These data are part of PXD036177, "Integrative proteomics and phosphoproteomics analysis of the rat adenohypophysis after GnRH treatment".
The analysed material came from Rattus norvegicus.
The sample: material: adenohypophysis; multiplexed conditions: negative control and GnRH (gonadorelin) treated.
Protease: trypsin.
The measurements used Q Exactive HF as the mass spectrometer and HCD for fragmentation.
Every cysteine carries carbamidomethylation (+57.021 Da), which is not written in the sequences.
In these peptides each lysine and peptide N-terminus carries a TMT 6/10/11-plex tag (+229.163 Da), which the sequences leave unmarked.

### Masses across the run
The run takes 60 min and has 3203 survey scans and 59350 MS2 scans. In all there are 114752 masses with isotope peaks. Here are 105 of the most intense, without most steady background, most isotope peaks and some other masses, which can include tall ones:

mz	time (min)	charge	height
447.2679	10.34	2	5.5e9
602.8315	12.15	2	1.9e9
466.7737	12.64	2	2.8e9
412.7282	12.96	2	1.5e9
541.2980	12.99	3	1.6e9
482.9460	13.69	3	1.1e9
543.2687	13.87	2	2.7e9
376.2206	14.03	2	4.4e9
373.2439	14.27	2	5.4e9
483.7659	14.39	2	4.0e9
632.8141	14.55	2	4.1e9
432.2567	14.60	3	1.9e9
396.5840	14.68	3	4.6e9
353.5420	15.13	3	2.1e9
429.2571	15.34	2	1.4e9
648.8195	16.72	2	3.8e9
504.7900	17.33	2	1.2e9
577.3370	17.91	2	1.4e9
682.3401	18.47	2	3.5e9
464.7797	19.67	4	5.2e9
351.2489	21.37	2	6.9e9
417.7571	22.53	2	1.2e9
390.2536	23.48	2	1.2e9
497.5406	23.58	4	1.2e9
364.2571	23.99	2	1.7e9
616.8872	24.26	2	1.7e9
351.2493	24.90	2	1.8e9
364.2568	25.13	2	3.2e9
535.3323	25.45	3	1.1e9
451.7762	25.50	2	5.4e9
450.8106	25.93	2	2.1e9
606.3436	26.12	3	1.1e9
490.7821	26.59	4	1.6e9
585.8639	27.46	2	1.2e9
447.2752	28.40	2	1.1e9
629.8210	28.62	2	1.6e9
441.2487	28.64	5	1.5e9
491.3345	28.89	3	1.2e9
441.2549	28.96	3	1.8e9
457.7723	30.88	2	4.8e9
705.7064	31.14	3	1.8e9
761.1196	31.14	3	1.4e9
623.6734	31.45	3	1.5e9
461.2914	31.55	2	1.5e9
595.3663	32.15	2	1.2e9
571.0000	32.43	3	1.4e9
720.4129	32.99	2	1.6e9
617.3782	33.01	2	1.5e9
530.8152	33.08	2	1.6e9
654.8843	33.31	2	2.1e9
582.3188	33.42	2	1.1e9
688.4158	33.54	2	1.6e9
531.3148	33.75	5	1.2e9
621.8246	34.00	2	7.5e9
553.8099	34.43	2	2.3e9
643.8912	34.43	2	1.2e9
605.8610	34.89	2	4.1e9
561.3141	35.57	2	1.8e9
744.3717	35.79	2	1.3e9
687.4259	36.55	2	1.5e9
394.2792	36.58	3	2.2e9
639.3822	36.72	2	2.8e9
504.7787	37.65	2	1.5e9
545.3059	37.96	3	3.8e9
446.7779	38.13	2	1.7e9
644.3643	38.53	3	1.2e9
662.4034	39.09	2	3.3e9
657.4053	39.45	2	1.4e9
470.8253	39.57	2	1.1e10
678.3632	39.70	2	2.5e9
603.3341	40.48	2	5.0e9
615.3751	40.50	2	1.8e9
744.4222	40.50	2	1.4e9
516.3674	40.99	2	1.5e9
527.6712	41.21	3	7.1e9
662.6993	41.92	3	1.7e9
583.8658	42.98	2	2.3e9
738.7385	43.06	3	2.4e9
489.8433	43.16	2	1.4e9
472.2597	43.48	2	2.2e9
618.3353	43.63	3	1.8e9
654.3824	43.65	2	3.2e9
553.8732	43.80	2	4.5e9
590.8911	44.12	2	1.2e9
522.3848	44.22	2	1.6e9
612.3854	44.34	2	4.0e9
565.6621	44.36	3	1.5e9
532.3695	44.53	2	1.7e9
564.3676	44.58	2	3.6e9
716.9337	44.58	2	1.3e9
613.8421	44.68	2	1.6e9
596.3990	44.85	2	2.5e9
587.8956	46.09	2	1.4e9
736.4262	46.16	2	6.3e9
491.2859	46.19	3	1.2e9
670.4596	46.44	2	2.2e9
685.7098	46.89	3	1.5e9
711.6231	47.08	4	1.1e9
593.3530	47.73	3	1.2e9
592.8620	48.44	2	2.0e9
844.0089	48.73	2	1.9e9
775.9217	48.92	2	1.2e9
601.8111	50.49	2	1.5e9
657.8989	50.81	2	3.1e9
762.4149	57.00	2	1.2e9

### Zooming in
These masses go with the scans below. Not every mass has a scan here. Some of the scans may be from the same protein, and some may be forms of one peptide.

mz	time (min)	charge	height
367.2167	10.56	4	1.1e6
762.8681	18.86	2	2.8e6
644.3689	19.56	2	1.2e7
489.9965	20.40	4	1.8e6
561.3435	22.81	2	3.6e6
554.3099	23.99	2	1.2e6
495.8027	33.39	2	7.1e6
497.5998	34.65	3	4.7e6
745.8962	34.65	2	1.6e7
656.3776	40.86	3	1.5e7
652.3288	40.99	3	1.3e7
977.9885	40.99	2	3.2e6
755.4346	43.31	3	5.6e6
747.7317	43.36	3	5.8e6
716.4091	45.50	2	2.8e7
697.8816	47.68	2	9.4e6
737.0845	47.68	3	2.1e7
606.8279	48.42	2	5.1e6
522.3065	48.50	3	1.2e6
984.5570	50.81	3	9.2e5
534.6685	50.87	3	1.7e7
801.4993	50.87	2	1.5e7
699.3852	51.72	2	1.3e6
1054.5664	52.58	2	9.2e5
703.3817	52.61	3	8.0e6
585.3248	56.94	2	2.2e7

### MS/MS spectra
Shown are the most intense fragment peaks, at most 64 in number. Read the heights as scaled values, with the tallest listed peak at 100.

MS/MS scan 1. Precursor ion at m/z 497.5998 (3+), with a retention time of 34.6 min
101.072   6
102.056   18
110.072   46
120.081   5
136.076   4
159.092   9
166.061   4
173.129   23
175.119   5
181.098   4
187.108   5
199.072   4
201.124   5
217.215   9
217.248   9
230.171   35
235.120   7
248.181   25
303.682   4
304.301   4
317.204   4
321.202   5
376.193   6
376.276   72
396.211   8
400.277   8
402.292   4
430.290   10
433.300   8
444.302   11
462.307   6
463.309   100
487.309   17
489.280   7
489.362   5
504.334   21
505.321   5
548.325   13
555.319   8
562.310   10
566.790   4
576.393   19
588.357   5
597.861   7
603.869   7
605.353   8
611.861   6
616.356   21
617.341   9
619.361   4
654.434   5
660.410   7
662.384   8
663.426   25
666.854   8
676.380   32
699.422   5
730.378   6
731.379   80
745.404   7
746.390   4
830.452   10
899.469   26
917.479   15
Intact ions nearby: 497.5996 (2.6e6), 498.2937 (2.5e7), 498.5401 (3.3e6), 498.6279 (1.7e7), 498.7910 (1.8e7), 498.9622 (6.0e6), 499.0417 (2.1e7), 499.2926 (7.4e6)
Annotated peaks: y1 +R (175.12), y3 +NS (376.19), y4 +I (489.28), y5 +Q (617.34), y6 +E (746.39), b1 +S (317.20), b2 +I (430.29), b3 +W (616.36), b4 +E (745.40), a2 (402.29), immonium Q (101.07), immonium E (102.06), immonium W (159.09), intact tag (230.17)
Likeliest peptide: SIWEEQINSR
Confidence in the match: fairly confident, 90%
From: DnaJ homolog subfamily C member 10 (Dnajc10, Q498R3)
Likely interfering peptide: GLSEDVSISK, 3+, precursor 498.29. Ions: y1 (376.28), b2 (400.28), y2 (463.31), b3 (487.31), y3 (576.39), y4 (663.43), b5 (731.38), b6 (830.45), b7 (917.48)

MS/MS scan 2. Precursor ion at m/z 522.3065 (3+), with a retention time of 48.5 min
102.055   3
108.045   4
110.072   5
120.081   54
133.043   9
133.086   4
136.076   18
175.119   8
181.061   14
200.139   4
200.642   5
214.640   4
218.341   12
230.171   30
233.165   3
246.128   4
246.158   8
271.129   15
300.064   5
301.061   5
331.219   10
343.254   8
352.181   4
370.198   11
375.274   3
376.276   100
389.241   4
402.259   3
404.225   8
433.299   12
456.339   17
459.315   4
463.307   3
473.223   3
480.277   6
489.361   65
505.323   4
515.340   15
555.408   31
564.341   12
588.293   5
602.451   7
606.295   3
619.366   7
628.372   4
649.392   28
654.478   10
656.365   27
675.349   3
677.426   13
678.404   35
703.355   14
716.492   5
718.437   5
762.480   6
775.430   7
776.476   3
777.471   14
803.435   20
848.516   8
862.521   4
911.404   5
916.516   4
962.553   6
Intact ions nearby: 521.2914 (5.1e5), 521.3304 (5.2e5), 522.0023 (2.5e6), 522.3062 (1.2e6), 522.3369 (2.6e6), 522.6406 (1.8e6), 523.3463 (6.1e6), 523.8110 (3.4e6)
Annotated peaks: y1 +K (376.28), y2 +I (489.36), y3 +C (649.39), y4 +L (762.48), b1 +T (331.22), b4 +PPM (656.37), b5 +F (803.44), b6 +L (916.52), a4 (628.37), int PPMF (473.22), immonium F (120.08), immonium C(cam) (133.04), intact tag (230.17)
Likeliest peptide: TPPMFLCIK
Confidence in the match: confident, 99%
From: Nuclear receptor coactivator 7 (Ncoa7, F1LWN1)

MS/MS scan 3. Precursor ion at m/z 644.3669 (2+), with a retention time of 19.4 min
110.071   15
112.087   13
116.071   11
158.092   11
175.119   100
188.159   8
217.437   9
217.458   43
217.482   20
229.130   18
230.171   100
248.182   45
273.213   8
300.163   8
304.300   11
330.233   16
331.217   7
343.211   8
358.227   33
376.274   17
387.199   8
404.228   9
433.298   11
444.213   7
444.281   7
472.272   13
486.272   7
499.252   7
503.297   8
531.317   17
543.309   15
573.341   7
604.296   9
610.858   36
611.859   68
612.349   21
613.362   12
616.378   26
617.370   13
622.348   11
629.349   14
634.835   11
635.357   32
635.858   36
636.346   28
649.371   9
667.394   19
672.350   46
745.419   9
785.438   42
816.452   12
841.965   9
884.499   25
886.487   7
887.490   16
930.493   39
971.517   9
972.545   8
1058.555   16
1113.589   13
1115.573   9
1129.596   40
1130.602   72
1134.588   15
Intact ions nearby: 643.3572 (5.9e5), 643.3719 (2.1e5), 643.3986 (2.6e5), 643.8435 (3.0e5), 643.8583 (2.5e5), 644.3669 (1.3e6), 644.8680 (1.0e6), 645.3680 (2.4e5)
Annotated peaks: y1 +R (175.12), y4 +SAA (404.23), y5 +V (503.30), y6 +I (616.38), y7 +E (745.42), y8 +A (816.45), y9 +N (930.49), b1 +Q (358.23), b2 +N (472.27), b3 +A (543.31), b4 +E (672.35), b5 +I (785.44), b6 +V (884.50), b7 +S (971.52), b9 +AA (1113.59), y1-17 (158.09), y2-17 (229.13), y3-17 (300.16), y4-17 (387.20), y5-17 (486.27), a1 (330.23), a2 (444.28), parent-18^2+ (635.36), parent-17^2+ (635.86), immonium R-17 (112.09), intact tag (230.17)
Likeliest peptide: QNAEIVSAAR
Confidence in the match: confident, 99%
From: Nuclear receptor coactivator 7 (Ncoa7, F1LWN1)

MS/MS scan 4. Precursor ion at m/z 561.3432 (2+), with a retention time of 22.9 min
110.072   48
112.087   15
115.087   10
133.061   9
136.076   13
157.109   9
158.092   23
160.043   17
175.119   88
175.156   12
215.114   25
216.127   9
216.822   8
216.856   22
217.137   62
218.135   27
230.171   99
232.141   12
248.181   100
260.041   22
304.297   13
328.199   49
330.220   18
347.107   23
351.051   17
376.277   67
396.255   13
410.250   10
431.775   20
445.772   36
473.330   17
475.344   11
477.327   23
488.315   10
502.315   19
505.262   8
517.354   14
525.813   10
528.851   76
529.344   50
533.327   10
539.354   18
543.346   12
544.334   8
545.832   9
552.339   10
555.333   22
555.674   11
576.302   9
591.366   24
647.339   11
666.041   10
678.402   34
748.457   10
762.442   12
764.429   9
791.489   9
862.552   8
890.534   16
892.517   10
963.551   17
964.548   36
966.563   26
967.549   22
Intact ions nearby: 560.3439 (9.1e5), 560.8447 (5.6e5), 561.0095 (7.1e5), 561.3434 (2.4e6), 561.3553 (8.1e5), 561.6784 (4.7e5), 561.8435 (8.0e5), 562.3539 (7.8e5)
Annotated peaks: y1 +K (376.28), y2 +V (475.34), y5 +MAA (748.46), b3 +SGM (505.26), b4 +A (576.30), b5 +A (647.34), parent-18^2+ (552.34), intact tag (230.17)
Likeliest peptide: SGMAAVK
Confidence in the match: fairly confident, 90%
From: DnaJ homolog subfamily C member 10 (Dnajc10, Q498R3)

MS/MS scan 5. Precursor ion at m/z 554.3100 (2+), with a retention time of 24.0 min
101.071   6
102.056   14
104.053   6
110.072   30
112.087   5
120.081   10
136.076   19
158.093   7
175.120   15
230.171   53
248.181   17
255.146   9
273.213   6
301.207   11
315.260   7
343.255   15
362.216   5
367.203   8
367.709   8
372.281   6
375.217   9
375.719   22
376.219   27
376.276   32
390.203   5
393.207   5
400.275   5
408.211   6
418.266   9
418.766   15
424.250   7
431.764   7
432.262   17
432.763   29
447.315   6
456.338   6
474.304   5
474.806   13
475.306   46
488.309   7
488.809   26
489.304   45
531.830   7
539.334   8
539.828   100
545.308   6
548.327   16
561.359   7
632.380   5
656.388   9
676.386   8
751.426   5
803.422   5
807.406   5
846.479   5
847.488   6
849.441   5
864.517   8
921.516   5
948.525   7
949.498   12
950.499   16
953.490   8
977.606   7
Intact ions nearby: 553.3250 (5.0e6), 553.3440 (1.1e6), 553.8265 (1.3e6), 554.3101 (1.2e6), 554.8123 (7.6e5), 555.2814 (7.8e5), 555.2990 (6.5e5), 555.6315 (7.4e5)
Annotated peaks: y1 +R (175.12), y7 (807.41), b1 +A (301.21), b3 +FL (561.36), b6 +NNG (846.48), y1-17 (158.09), a1 (273.21), parent-18^2+ (545.31), immonium R-17 (112.09), immonium F (120.08), intact tag (230.17)
Likeliest peptide: AFLNNGSR
Confidence in the match: tentative, 45%
Alternative assignments: another sequence or form, tentative, 55%
From: SMEK homolog 1 (Ppp4r3a, A0A8I6AS21), if the peptide is right

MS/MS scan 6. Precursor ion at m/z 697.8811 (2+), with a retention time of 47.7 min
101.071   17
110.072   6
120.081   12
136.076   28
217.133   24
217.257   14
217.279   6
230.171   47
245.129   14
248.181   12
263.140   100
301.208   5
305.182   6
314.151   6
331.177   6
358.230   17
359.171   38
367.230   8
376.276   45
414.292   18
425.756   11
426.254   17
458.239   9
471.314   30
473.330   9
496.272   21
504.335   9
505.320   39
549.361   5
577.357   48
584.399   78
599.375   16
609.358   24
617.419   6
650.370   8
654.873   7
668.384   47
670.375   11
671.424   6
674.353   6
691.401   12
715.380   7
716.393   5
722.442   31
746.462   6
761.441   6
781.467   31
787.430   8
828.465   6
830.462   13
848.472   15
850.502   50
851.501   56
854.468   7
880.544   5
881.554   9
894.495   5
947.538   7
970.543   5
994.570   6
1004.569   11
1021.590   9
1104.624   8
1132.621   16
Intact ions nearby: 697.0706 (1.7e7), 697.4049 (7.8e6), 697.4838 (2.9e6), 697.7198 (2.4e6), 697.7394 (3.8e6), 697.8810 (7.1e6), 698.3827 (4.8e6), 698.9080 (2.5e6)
Annotated peaks: y2 +PF (263.14), b1 +A (301.21), b2 +L (414.29), b3 +Y (577.36), b5 +PS (761.44), b6 +S (848.47), b7 +V (947.54), b8 +G (1004.57), b9 +Q (1132.62), y2-18 (245.13), b6-18 (830.46), a3 (549.36), a9 (1104.62), immonium Q (101.07), immonium F (120.08), immonium Y (136.08), intact tag (230.17)
Likeliest peptide: ALYPSSVGQPF
Confidence in the match: confident, 99%
From: Unconventional myosin-Ib (Myo1b, Q05096)

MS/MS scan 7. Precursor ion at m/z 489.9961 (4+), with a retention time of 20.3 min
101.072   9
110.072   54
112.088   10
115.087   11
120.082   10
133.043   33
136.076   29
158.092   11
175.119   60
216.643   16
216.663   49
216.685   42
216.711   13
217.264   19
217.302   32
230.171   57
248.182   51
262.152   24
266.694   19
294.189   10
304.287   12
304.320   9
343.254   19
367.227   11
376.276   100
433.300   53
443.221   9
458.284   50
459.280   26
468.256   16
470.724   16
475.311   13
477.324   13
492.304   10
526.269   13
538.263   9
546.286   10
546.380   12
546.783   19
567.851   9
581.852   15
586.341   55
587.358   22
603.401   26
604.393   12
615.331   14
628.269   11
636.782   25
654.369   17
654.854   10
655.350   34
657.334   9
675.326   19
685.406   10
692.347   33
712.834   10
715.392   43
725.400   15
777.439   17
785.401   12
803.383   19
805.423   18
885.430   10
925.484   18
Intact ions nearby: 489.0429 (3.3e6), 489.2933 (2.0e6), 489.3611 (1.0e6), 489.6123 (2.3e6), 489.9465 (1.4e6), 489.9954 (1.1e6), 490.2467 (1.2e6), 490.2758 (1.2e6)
Annotated peaks: y1 +R (175.12), y2 +S (262.15), y4 +FE (538.26), y5 +H (675.33), y6 +Q (803.38), y7^2+ +H (470.72), y10^2+ +CAT (636.78), b1 +L (343.25), b2 +N(+0.98) (458.28), b3 +Q (586.34), b4 +V (685.41), y1-17 (158.09), y10-17^2+ (628.27), immonium Q (101.07), immonium H (110.07), immonium R-17 (112.09), immonium F (120.08), immonium C(cam) (133.04), intact tag (230.17)
Likeliest peptide: LN(+0.98)QVCATHQHFESR
Confidence in the match: confident, 99%
From: Unconventional myosin-Ib (Myo1b, Q05096)

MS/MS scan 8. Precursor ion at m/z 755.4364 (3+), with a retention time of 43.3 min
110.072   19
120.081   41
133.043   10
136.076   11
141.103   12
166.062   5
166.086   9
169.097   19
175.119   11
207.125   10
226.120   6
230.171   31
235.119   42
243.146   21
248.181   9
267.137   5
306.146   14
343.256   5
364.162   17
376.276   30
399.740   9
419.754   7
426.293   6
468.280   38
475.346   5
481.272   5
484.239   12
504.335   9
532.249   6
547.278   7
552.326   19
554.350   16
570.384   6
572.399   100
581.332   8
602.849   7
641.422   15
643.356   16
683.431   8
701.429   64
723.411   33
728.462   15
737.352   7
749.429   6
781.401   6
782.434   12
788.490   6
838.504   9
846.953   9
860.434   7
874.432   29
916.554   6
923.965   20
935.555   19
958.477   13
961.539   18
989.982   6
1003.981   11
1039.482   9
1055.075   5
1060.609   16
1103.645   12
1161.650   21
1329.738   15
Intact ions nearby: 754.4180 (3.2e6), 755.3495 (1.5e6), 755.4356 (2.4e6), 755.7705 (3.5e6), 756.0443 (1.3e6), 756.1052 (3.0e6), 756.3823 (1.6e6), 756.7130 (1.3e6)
Annotated peaks: y1 +K (376.28), y2 +V (475.35), y3 +P (572.40), y5 +HE (838.50), y5^2+ (419.75), y6 +P (935.56), y6^2+ (468.28), y8 +PA (1103.65), y8^2+ (552.33), y9^2+ +T (602.85), b2 +PV (426.29), b3 +Q (554.35), b6 +FPY (961.54), b7 +V (1060.61), b8 +T (1161.65), b10 +PA (1329.74), b12^2+ +PH (782.43), b13^2+ +E (846.95), y4-18 (683.43), parent-18^3+ (749.43), int PA-28 (141.10), int PA (169.10), int PH-28 (207.13), int PH (235.12), int PHE (364.16), int PAPHE (532.25), immonium H (110.07), immonium F (120.08), immonium Y (136.08), intact tag (230.17)
Likeliest peptide: PVQFPYVTPAPHEPVK
Confidence in the match: confident, 99%
From: E3 ubiquitin-protein ligase MGRN1 (Mgrn1, Q5XIQ4)

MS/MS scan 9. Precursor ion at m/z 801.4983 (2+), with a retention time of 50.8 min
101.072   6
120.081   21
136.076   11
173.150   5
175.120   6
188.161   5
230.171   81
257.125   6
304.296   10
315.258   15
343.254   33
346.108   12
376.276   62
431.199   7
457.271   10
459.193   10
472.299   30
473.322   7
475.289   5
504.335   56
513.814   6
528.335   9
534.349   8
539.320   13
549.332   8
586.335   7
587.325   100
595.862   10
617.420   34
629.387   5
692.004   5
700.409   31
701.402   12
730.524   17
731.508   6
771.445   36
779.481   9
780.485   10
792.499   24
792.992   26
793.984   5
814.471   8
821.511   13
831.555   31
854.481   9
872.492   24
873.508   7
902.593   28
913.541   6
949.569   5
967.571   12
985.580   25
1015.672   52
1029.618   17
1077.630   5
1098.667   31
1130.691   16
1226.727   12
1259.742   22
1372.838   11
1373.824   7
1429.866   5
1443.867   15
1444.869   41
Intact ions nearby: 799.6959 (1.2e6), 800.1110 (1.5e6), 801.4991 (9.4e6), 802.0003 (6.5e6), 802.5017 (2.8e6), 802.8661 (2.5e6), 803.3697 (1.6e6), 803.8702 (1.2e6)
Annotated peaks: y1 +K (376.28), y2 +Q (504.34), y3 +I (617.42), y5 +TL (831.56), y6 +A (902.59), y7 +L (1015.67), y8 +D (1130.69), y9 +E (1259.74), b1 +L (343.25), b2 +E (472.30), b3 +D (587.33), b4 +L (700.41), b5 +A (771.45), b6 +T (872.49), b7 +L (985.58), b8 +I (1098.67), b9 +Q (1226.73), b6-18 (854.48), b7-18 (967.57), a1 (315.26), parent-18^2+ (792.50), parent-17^2+ (792.99), immonium Q (101.07), intact tag (230.17)
Likeliest peptide: LEDLATLIQK
Confidence in the match: confident, 99%
From: Unconventional myosin-Ib (Myo1b, Q05096)

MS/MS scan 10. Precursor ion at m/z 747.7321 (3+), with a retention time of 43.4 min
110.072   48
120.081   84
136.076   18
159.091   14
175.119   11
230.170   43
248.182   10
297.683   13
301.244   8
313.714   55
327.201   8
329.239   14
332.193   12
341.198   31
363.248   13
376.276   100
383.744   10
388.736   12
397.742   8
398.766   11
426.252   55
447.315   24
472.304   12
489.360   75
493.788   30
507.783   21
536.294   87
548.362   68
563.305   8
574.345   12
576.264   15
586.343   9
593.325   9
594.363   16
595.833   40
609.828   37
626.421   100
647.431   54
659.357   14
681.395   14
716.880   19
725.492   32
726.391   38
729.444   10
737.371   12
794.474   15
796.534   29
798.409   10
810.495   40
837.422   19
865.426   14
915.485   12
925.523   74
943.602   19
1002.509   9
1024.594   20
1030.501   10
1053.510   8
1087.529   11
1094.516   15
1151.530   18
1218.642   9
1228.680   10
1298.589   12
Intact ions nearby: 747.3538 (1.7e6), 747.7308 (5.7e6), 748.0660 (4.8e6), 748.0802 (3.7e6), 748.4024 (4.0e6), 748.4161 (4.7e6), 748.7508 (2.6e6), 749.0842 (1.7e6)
Annotated peaks: y1 +K (376.28), y2 +L (489.36), y3 +H (626.42), y3^2+ (313.71), y4 +V (725.49), y4^2+ (363.25), y5 +A (796.53), y5^2+ (398.77), y6 +F (943.60), y6^2+ (472.30), y8^2+ +GF (574.35), b1 +V (329.24), b3 +SM(+15.99) (563.31), b5 +SS (737.37), b6 +Q (865.43), b9 +NDG (1151.53), b10 +F (1298.59), b4-64 (586.34), b8-64 (1030.50), b9-64 (1087.53), a1 (301.24), immonium H (110.07), immonium F (120.08), intact tag (230.17)
Likeliest peptide: VSM(+15.99)SSQNDGFFAVHLK
Confidence in the match: confident, 99%
From: Unconventional myosin-Ib (Myo1b, Q05096)

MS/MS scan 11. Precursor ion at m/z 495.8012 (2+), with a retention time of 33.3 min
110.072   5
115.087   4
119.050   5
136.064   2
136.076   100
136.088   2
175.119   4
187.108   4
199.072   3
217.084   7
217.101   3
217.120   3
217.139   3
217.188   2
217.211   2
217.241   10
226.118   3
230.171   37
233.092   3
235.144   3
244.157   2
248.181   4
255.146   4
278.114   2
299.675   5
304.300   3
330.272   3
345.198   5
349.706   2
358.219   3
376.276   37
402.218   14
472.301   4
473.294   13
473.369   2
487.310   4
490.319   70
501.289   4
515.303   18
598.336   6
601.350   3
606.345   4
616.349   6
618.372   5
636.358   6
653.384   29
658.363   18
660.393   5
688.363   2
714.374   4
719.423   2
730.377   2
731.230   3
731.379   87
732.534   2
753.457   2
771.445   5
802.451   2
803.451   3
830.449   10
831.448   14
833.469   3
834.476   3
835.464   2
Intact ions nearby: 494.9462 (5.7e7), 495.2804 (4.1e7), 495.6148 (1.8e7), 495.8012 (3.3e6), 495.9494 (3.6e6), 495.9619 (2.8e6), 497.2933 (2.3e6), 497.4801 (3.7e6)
Annotated peaks: none made
Likeliest peptide: unidentified
Several fragments fit a peptide of similar m/z: DGLTDVYNK, 3+, precursor 494.95. Ions: y1 (376.28), b2 (402.22), y2 (490.32), b3 (515.30), b4 (616.35), y3 (653.38), b5 (731.38), b6 (830.45)

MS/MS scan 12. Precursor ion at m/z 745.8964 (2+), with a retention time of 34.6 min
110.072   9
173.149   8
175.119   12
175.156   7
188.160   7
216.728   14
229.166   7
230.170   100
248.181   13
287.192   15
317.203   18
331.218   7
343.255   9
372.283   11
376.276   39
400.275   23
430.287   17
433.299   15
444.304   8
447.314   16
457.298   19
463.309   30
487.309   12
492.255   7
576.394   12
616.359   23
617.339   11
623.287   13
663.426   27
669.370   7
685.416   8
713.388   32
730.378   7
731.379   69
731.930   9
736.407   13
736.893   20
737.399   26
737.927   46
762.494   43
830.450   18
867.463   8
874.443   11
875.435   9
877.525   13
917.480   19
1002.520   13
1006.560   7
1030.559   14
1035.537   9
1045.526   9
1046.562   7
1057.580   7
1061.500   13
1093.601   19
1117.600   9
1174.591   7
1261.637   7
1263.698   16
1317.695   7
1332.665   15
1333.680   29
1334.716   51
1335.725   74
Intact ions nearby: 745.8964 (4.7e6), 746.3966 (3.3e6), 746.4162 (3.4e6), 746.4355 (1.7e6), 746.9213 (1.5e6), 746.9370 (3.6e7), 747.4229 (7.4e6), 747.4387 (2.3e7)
Same neutral mass as scan 1, in a different charge state and at about the same time. The peaks in common include that scan's b1, b2, b3, y1 and y5.
Annotated peaks: y1 +R (175.12), y5 (617.34), y7 +EE (875.44), y8 +W (1061.50), y9 +I (1174.59), b1 +S (317.20), b2 +I (430.29), b3 +W (616.36), b5 +EE (874.44), b6 +Q (1002.52), parent-18^2+ (736.89), intact tag (230.17), parent-18^2+ isotope (737.40)
Likeliest peptide: SIWEEQINSR
Confidence in the match: fairly confident, 90%
From: DnaJ homolog subfamily C member 10 (Dnajc10, Q498R3)

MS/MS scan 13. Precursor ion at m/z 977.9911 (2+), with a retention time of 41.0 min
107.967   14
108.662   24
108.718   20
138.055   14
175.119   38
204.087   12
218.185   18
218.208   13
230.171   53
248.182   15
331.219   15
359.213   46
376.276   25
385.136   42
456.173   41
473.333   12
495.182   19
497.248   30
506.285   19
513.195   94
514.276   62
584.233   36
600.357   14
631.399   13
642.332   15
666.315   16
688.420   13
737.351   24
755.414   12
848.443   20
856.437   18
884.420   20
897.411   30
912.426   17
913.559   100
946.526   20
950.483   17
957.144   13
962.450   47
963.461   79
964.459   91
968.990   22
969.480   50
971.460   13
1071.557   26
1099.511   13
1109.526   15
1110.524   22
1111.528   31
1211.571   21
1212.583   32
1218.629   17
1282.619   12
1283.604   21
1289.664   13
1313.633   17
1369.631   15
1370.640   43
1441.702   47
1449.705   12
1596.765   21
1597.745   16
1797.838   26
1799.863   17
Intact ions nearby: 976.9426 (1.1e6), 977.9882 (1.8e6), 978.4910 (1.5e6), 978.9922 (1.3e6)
Annotated peaks: y1 +R (175.12), y4 +PQN (514.28), y5 +Q (642.33), y6 +L (755.41), y9 +SQT (1071.56), y10 +F (1218.63), y11 +A (1289.66), y12 +C (1449.71), y13 +F (1596.77), b1 +E (359.21), b2 +F (506.29), b3 +C (666.32), b4 +A (737.35), b5 +F (884.42), b6 +S (971.46), b7 +Q (1099.51), b9 +TL (1313.63), b10 +Q (1441.70), y4-17 (497.25), a1 (331.22), parent-18^2+ (968.99), parent-17^2+ (969.48), intact tag (230.17)
Likeliest peptide: EFCAFSQTLQPQNR
Confidence in the match: confident, 99%
From: SMEK homolog 1 (Ppp4r3a, A0A8I6AS21)

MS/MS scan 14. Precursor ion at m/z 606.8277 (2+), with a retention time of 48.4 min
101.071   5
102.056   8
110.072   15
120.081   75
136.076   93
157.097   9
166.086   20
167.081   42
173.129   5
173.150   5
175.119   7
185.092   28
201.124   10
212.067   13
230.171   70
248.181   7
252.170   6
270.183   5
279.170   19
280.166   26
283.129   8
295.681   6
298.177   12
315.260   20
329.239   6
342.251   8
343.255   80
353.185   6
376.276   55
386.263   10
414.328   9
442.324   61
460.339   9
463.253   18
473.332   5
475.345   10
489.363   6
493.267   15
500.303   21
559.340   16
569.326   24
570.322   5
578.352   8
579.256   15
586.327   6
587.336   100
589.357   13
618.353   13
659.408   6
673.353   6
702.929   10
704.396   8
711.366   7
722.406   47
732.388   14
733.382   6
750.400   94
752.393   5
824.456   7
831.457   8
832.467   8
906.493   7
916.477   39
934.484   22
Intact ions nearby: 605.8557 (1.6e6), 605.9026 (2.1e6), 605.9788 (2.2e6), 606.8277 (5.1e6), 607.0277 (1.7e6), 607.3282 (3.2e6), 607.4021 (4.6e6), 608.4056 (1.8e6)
Annotated peaks: y1 +F (166.09), y2 +L (279.17), y4 +PS (463.25), b2 +GV (386.26), b3 +N (500.30), b4 +S (587.34), b5 +Y (750.40), b7 +PS (934.48), b4-18 (569.33), b5-18 (732.39), b7-18 (916.48), a4 (559.34), a5 (722.41), a7 (906.49), int PS-28 (157.10), int PS-18 (167.08), int SL-28 (173.13), int PS (185.09), int SL (201.12), int PSL-18 (280.17), int PSL (298.18), immonium F (120.08), immonium Y (136.08), intact tag (230.17)
Likeliest peptide: GVNSYPSLF
Confidence in the match: confident, 99%
From: DnaJ homolog subfamily C member 10 (Dnajc10, Q498R3)

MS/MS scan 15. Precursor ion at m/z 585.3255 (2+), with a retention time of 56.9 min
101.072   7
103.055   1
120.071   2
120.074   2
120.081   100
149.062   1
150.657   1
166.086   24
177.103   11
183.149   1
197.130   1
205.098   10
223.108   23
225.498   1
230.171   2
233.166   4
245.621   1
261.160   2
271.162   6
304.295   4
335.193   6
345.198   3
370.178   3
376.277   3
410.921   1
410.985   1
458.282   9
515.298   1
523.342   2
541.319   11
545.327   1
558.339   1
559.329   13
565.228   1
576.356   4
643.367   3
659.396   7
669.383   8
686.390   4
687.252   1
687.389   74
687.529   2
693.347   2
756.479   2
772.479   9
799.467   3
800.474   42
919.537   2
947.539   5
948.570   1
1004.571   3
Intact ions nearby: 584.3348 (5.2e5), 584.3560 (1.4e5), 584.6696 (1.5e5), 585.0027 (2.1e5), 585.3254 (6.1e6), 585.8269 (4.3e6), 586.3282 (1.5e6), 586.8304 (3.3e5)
Annotated peaks: y1 +F (166.09), y2 +G (223.11), y3 +F (370.18), b1 +D (345.20), b2 +L (458.28), b3 +T (559.33), b4 +Q (687.39), b5 +L (800.47), b6 +F (947.54), b7 +G (1004.57), y2-18 (205.10), b3-18 (541.32), b4-18 (669.38), a4 (659.40), a5 (772.48), int LF-28 (233.17), int LF (261.16), immonium Q (101.07), immonium F (120.08), intact tag (230.17)
Likeliest peptide: DLTQLFGF
Confidence in the match: confident, 99%
From: Dipeptidyl peptidase 2 (Dpp7, Q9EPB1)

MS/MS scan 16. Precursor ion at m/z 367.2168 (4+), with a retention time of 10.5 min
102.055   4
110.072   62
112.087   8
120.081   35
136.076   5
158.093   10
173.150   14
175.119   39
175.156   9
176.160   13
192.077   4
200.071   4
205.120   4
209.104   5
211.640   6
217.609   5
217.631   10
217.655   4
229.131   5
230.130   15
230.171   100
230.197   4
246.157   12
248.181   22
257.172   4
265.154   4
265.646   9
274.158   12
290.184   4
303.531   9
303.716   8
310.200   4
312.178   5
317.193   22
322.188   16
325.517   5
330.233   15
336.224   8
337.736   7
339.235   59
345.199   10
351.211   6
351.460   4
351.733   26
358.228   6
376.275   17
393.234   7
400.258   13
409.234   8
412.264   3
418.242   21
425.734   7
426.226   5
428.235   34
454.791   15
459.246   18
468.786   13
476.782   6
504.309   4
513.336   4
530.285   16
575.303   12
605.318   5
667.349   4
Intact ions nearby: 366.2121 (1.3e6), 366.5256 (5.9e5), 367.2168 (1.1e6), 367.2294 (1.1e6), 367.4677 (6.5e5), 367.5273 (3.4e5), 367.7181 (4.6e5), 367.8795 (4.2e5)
Annotated peaks: y1 +R (175.12), y2 +F (322.19), y3 +H (459.25), y3^2+ (230.13), y4 +A (530.29), y4^2+ (265.65), y5 +H (667.35), b1 +D (345.20), b2^2+ +K (351.73), b3^2+ +P (400.26), b4^2+ +H (468.79), b5^2+ +A (504.31), y1-17 (158.09), immonium H (110.07), immonium R-17 (112.09), immonium F (120.08), intact tag (230.17)
Likeliest peptide: DKPHAHFR
Confidence in the match: confident, 99%
From: DnaJ heat shock protein family (Hsp40) member B5 (Dnajb5, A0A0G2K9H9)

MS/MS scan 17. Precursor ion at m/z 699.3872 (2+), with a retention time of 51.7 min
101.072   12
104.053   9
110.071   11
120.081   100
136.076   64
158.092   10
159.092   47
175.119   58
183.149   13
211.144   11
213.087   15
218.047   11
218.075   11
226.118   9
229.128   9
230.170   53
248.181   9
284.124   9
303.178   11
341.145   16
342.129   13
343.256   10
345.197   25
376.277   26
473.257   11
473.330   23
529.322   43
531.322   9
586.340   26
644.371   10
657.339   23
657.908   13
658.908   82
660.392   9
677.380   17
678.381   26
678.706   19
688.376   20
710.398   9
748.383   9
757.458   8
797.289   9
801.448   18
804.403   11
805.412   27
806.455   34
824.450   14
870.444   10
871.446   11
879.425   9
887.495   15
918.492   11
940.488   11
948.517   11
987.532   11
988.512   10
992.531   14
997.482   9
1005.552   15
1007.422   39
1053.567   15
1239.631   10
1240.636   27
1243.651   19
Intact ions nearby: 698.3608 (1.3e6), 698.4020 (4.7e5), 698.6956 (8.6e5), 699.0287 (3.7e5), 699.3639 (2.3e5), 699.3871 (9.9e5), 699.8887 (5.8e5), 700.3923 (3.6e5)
Annotated peaks: y1 +R (175.12), y6 (710.40), y8 +TQ(+0.98) (940.49), y9 +L (1053.57), b1 +D (345.20), b4 +LTQ(+0.98) (688.38), b5 +L (801.45), b6 +F (948.52), b7 +G (1005.55), y1-17 (158.09), y2-17 (229.13), b7-18 (987.53), b7-17 (988.51), immonium F (120.08), intact tag (230.17)
Likeliest peptide: DLTQ(+0.98)LFGFAR
Confidence in the match: confident, 98%
From: Dipeptidyl peptidase 2 (Dpp7, Q9EPB1)

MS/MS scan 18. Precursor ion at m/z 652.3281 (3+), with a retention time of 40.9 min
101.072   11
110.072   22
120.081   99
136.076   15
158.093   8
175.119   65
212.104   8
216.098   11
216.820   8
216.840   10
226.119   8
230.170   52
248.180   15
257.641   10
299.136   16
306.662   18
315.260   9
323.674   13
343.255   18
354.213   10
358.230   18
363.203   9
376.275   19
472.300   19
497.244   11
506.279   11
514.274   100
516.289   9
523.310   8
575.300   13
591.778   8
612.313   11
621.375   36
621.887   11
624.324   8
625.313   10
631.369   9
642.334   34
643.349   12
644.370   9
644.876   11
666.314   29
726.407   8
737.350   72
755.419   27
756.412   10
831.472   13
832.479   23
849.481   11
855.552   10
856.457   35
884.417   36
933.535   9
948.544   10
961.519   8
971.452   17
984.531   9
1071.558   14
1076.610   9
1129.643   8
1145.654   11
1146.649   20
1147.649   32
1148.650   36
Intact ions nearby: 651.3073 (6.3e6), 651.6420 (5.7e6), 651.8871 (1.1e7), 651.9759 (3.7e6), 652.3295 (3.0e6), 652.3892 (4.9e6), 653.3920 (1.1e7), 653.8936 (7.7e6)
The same neutral mass as scan 13, at another charge and at about the same time. The peaks in common include that scan's b4, b5, b6, y1, y4, y5, y6 and y9.
Annotated peaks: y1 +R (175.12), y4 +PQN (514.27), y4^2+ (257.64), y5 +Q (642.33), y6 +L (755.42), y8 +QT (984.53), y9 +S (1071.56), b2 +EF (506.28), b3 +C (666.31), b4 +A (737.35), b5 +F (884.42), b6 +S (971.45), y1-17 (158.09), y4-17 (497.24), y5-17 (625.31), int SQ (216.10), int QP (226.12), immonium Q (101.07), immonium F (120.08), intact tag (230.17)
Likeliest peptide: EFCAFSQTLQPQNR
Confidence in the match: confident, 99%
From: SMEK homolog 1 (Ppp4r3a, A0A8I6AS21)

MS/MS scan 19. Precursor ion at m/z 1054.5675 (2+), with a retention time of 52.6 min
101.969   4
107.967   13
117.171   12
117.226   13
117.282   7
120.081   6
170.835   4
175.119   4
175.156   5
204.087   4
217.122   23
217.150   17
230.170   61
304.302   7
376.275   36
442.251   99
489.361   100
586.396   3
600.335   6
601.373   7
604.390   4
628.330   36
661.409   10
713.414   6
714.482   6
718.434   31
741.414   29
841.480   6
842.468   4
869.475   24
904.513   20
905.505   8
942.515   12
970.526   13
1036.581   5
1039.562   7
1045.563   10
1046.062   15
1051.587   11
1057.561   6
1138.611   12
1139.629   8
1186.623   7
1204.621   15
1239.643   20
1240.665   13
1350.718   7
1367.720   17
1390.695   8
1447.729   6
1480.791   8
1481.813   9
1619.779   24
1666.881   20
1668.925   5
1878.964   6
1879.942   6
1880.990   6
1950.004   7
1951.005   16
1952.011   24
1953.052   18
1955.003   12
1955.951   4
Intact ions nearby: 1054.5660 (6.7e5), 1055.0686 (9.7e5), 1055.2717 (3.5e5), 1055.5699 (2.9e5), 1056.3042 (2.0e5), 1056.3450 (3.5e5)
Annotated peaks: y1 +K (376.28), y2 +L (489.36), y3 +D (604.39), y4 +G (661.41), y5 +G (718.43), y6 +W (904.51), y7 +F (1051.59), y8 +S (1138.61), y9 +T (1239.64), y10 +Q (1367.72), y11 +L (1480.79), y12 +W (1666.88), b2 +PD (442.25), b3 +W (628.33), b4 +L (741.41), b5 +Q (869.48), b6 +T (970.53), b7 +S (1057.56), b8 +F (1204.62), b9 +W (1390.70), b10 +G (1447.73), b12 +GD (1619.78), b7-18 (1039.56), b8-18 (1186.62), a3 (600.34), a5 (841.48), parent-18^2+ (1045.56), parent-17^2+ (1046.06), immonium F (120.08), intact tag (230.17)
Likeliest peptide: PDWLQTSFWGGDLK
Confidence in the match: confident, 99%
From: Dipeptidyl peptidase 2 (Dpp7, Q9EPB1)

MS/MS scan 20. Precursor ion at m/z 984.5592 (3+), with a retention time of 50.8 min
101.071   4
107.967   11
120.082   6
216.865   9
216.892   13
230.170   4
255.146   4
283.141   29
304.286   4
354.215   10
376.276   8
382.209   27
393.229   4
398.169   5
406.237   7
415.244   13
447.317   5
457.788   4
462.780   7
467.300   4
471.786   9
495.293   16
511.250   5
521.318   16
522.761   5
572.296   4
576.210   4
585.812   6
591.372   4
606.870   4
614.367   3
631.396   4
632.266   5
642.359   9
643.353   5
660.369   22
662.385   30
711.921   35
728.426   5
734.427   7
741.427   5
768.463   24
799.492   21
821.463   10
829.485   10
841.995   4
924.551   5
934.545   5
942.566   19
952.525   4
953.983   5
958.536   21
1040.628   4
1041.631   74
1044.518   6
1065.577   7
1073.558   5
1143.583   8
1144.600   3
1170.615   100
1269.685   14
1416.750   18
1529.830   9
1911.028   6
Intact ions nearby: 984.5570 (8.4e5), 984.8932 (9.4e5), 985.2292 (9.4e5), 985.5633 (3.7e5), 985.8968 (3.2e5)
Annotated peaks: y6 (660.37), y9 +ANI (958.54), y10 +D (1073.56), y11 +P (1170.62), y11^2+ (585.81), y12 +V (1269.69), y13 +F (1416.75), y14 +L (1529.83), y18 (1911.03), b3 +LFT (591.37), b4 +H (728.43), b5 +T (829.49), b5^2+ (415.24), b6 +I (942.57), b6^2+ (471.79), b7 +V (1041.63), b7^2+ (521.32), b10^2+ +PGQ (662.39), b11^2+ +V (711.92), b12^2+ +L (768.46), b13^2+ +F (842.00), y6-18 (642.36), b5-18^2+ (406.24), b6-18 (924.55), b6-18^2+ (462.78), int PGQ (283.14), int VPGQ (382.21), int PDAN (398.17), int PGQVL (495.29), int PDANI (511.25), immonium Q (101.07), immonium F (120.08), intact tag (230.17)
Likeliest peptide: LFTHTIVPGQVLFVPDANIPSSTLR
Confidence in the match: confident, 99%
From: Nuclear receptor coactivator 7 (Ncoa7, F1LWN1)
Likely interfering peptide: AEGSDVANAVLDGADCIMLSGETAK, 3+, precursor 984.83. Ions: y1 (376.28), y2 (447.32), y5 (734.43), y6 (821.46), y7 (934.55), b9 (1044.52), y8 (1065.58), b10 (1143.58)

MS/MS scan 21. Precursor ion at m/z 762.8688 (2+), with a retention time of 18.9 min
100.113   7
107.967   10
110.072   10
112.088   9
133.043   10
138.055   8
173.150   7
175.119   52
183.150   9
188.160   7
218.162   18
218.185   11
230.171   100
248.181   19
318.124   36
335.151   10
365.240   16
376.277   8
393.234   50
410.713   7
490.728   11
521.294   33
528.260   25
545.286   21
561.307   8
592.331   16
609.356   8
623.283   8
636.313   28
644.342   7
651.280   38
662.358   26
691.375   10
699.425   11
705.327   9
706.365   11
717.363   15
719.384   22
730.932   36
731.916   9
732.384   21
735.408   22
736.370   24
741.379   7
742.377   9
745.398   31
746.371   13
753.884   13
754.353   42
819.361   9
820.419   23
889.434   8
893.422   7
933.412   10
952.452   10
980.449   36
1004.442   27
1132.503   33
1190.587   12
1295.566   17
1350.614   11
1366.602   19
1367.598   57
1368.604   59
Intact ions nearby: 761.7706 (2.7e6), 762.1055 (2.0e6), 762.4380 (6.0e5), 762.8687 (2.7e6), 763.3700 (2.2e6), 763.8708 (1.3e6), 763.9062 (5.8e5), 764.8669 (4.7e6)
Annotated peaks: y1 +R (175.12), y2 +C (335.15), y4 +PI (545.29), y6 +NC (819.36), y7 +N (933.41), y8 +A (1004.44), y9 +Q (1132.50), b1 +Y (393.23), b2 +Q (521.29), b3 +A (592.33), b5 +NN (820.42), b6 +C (980.45), b8 +PI (1190.59), b9 +C (1350.61), y2-17 (318.12), y4-17 (528.26), a1 (365.24), a6 (952.45), parent-17^2+ (754.35), immonium R-17 (112.09), immonium C(cam) (133.04), intact tag (230.17)
Likeliest peptide: YQANNCPICR
Confidence in the match: confident, 99%
From: E3 ubiquitin-protein ligase MGRN1 (Mgrn1, Q5XIQ4) (or a close relative)

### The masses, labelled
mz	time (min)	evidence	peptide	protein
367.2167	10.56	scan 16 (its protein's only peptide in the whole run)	DKPHAHFR	Dnajb5 (rests on one peptide)
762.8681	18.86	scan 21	YQANNCPICR	Mgrn1 (or a close relative)
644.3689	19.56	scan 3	QNAEIVSAAR	Ncoa7
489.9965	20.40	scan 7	LN(+0.98)QVCATHQHFESR	Myo1b
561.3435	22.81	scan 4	SGMAAVK	Dnajc10
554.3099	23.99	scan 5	AFLNNGSR (only a guess)	Ppp4r3a, if the peptide is right
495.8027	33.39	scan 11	unassigned	-
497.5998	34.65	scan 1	SIWEEQINSR	Dnajc10
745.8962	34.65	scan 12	SIWEEQINSR	Dnajc10
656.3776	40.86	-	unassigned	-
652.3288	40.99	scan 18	EFCAFSQTLQPQNR	Ppp4r3a
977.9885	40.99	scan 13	EFCAFSQTLQPQNR	Ppp4r3a
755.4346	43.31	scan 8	PVQFPYVTPAPHEPVK	Mgrn1
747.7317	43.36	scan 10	VSM(+15.99)SSQNDGFFAVHLK	Myo1b
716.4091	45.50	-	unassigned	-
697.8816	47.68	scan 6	ALYPSSVGQPF	Myo1b
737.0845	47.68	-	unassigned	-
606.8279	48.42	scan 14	GVNSYPSLF	Dnajc10
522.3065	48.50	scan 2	TPPMFLCIK	Ncoa7
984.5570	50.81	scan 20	LFTHTIVPGQVLFVPDANIPSSTLR	Ncoa7
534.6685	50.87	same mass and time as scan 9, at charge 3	LEDLATLIQK	Myo1b
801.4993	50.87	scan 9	LEDLATLIQK	Myo1b
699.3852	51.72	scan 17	DLTQ(+0.98)LFGFAR	Dpp7
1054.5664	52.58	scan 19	PDWLQTSFWGGDLK	Dpp7
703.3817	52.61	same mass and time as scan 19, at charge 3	PDWLQTSFWGGDLK	Dpp7
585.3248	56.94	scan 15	DLTQLFGF	Dpp7

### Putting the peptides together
- Scans 1, 4, 12 and 14: 3 peptides of DnaJ homolog subfamily C member 10 (Dnajc10, Q498R3). These scans cover residues 197-205, 209-215 and 757-766 of its 793 residues.
- Scans 2, 3 and 20: 3 peptides of Nuclear receptor coactivator 7 (Ncoa7, F1LWN1). These scans cover residues 29-38, 145-169 and 655-663 of its 968 residues.
- Scans 6, 7, 9 and 10: 4 peptides of Unconventional myosin-Ib (Myo1b, Q05096). These scans cover residues 479-492, 704-713, 953-963 and 1037-1052 of its 1136 residues.
- Scans 8 and 21: 2 peptides of E3 ubiquitin-protein ligase MGRN1 (Mgrn1, Q5XIQ4). These scans cover residues 68-83 and 309-318 of its 533 residues. 1 of the peptides could also come from a close relative.
- Scans 15, 17 and 19: 3 peptides of Dipeptidyl peptidase 2 (Dpp7, Q9EPB1). These scans cover residues 264-273 and 402-415 of its 500 residues.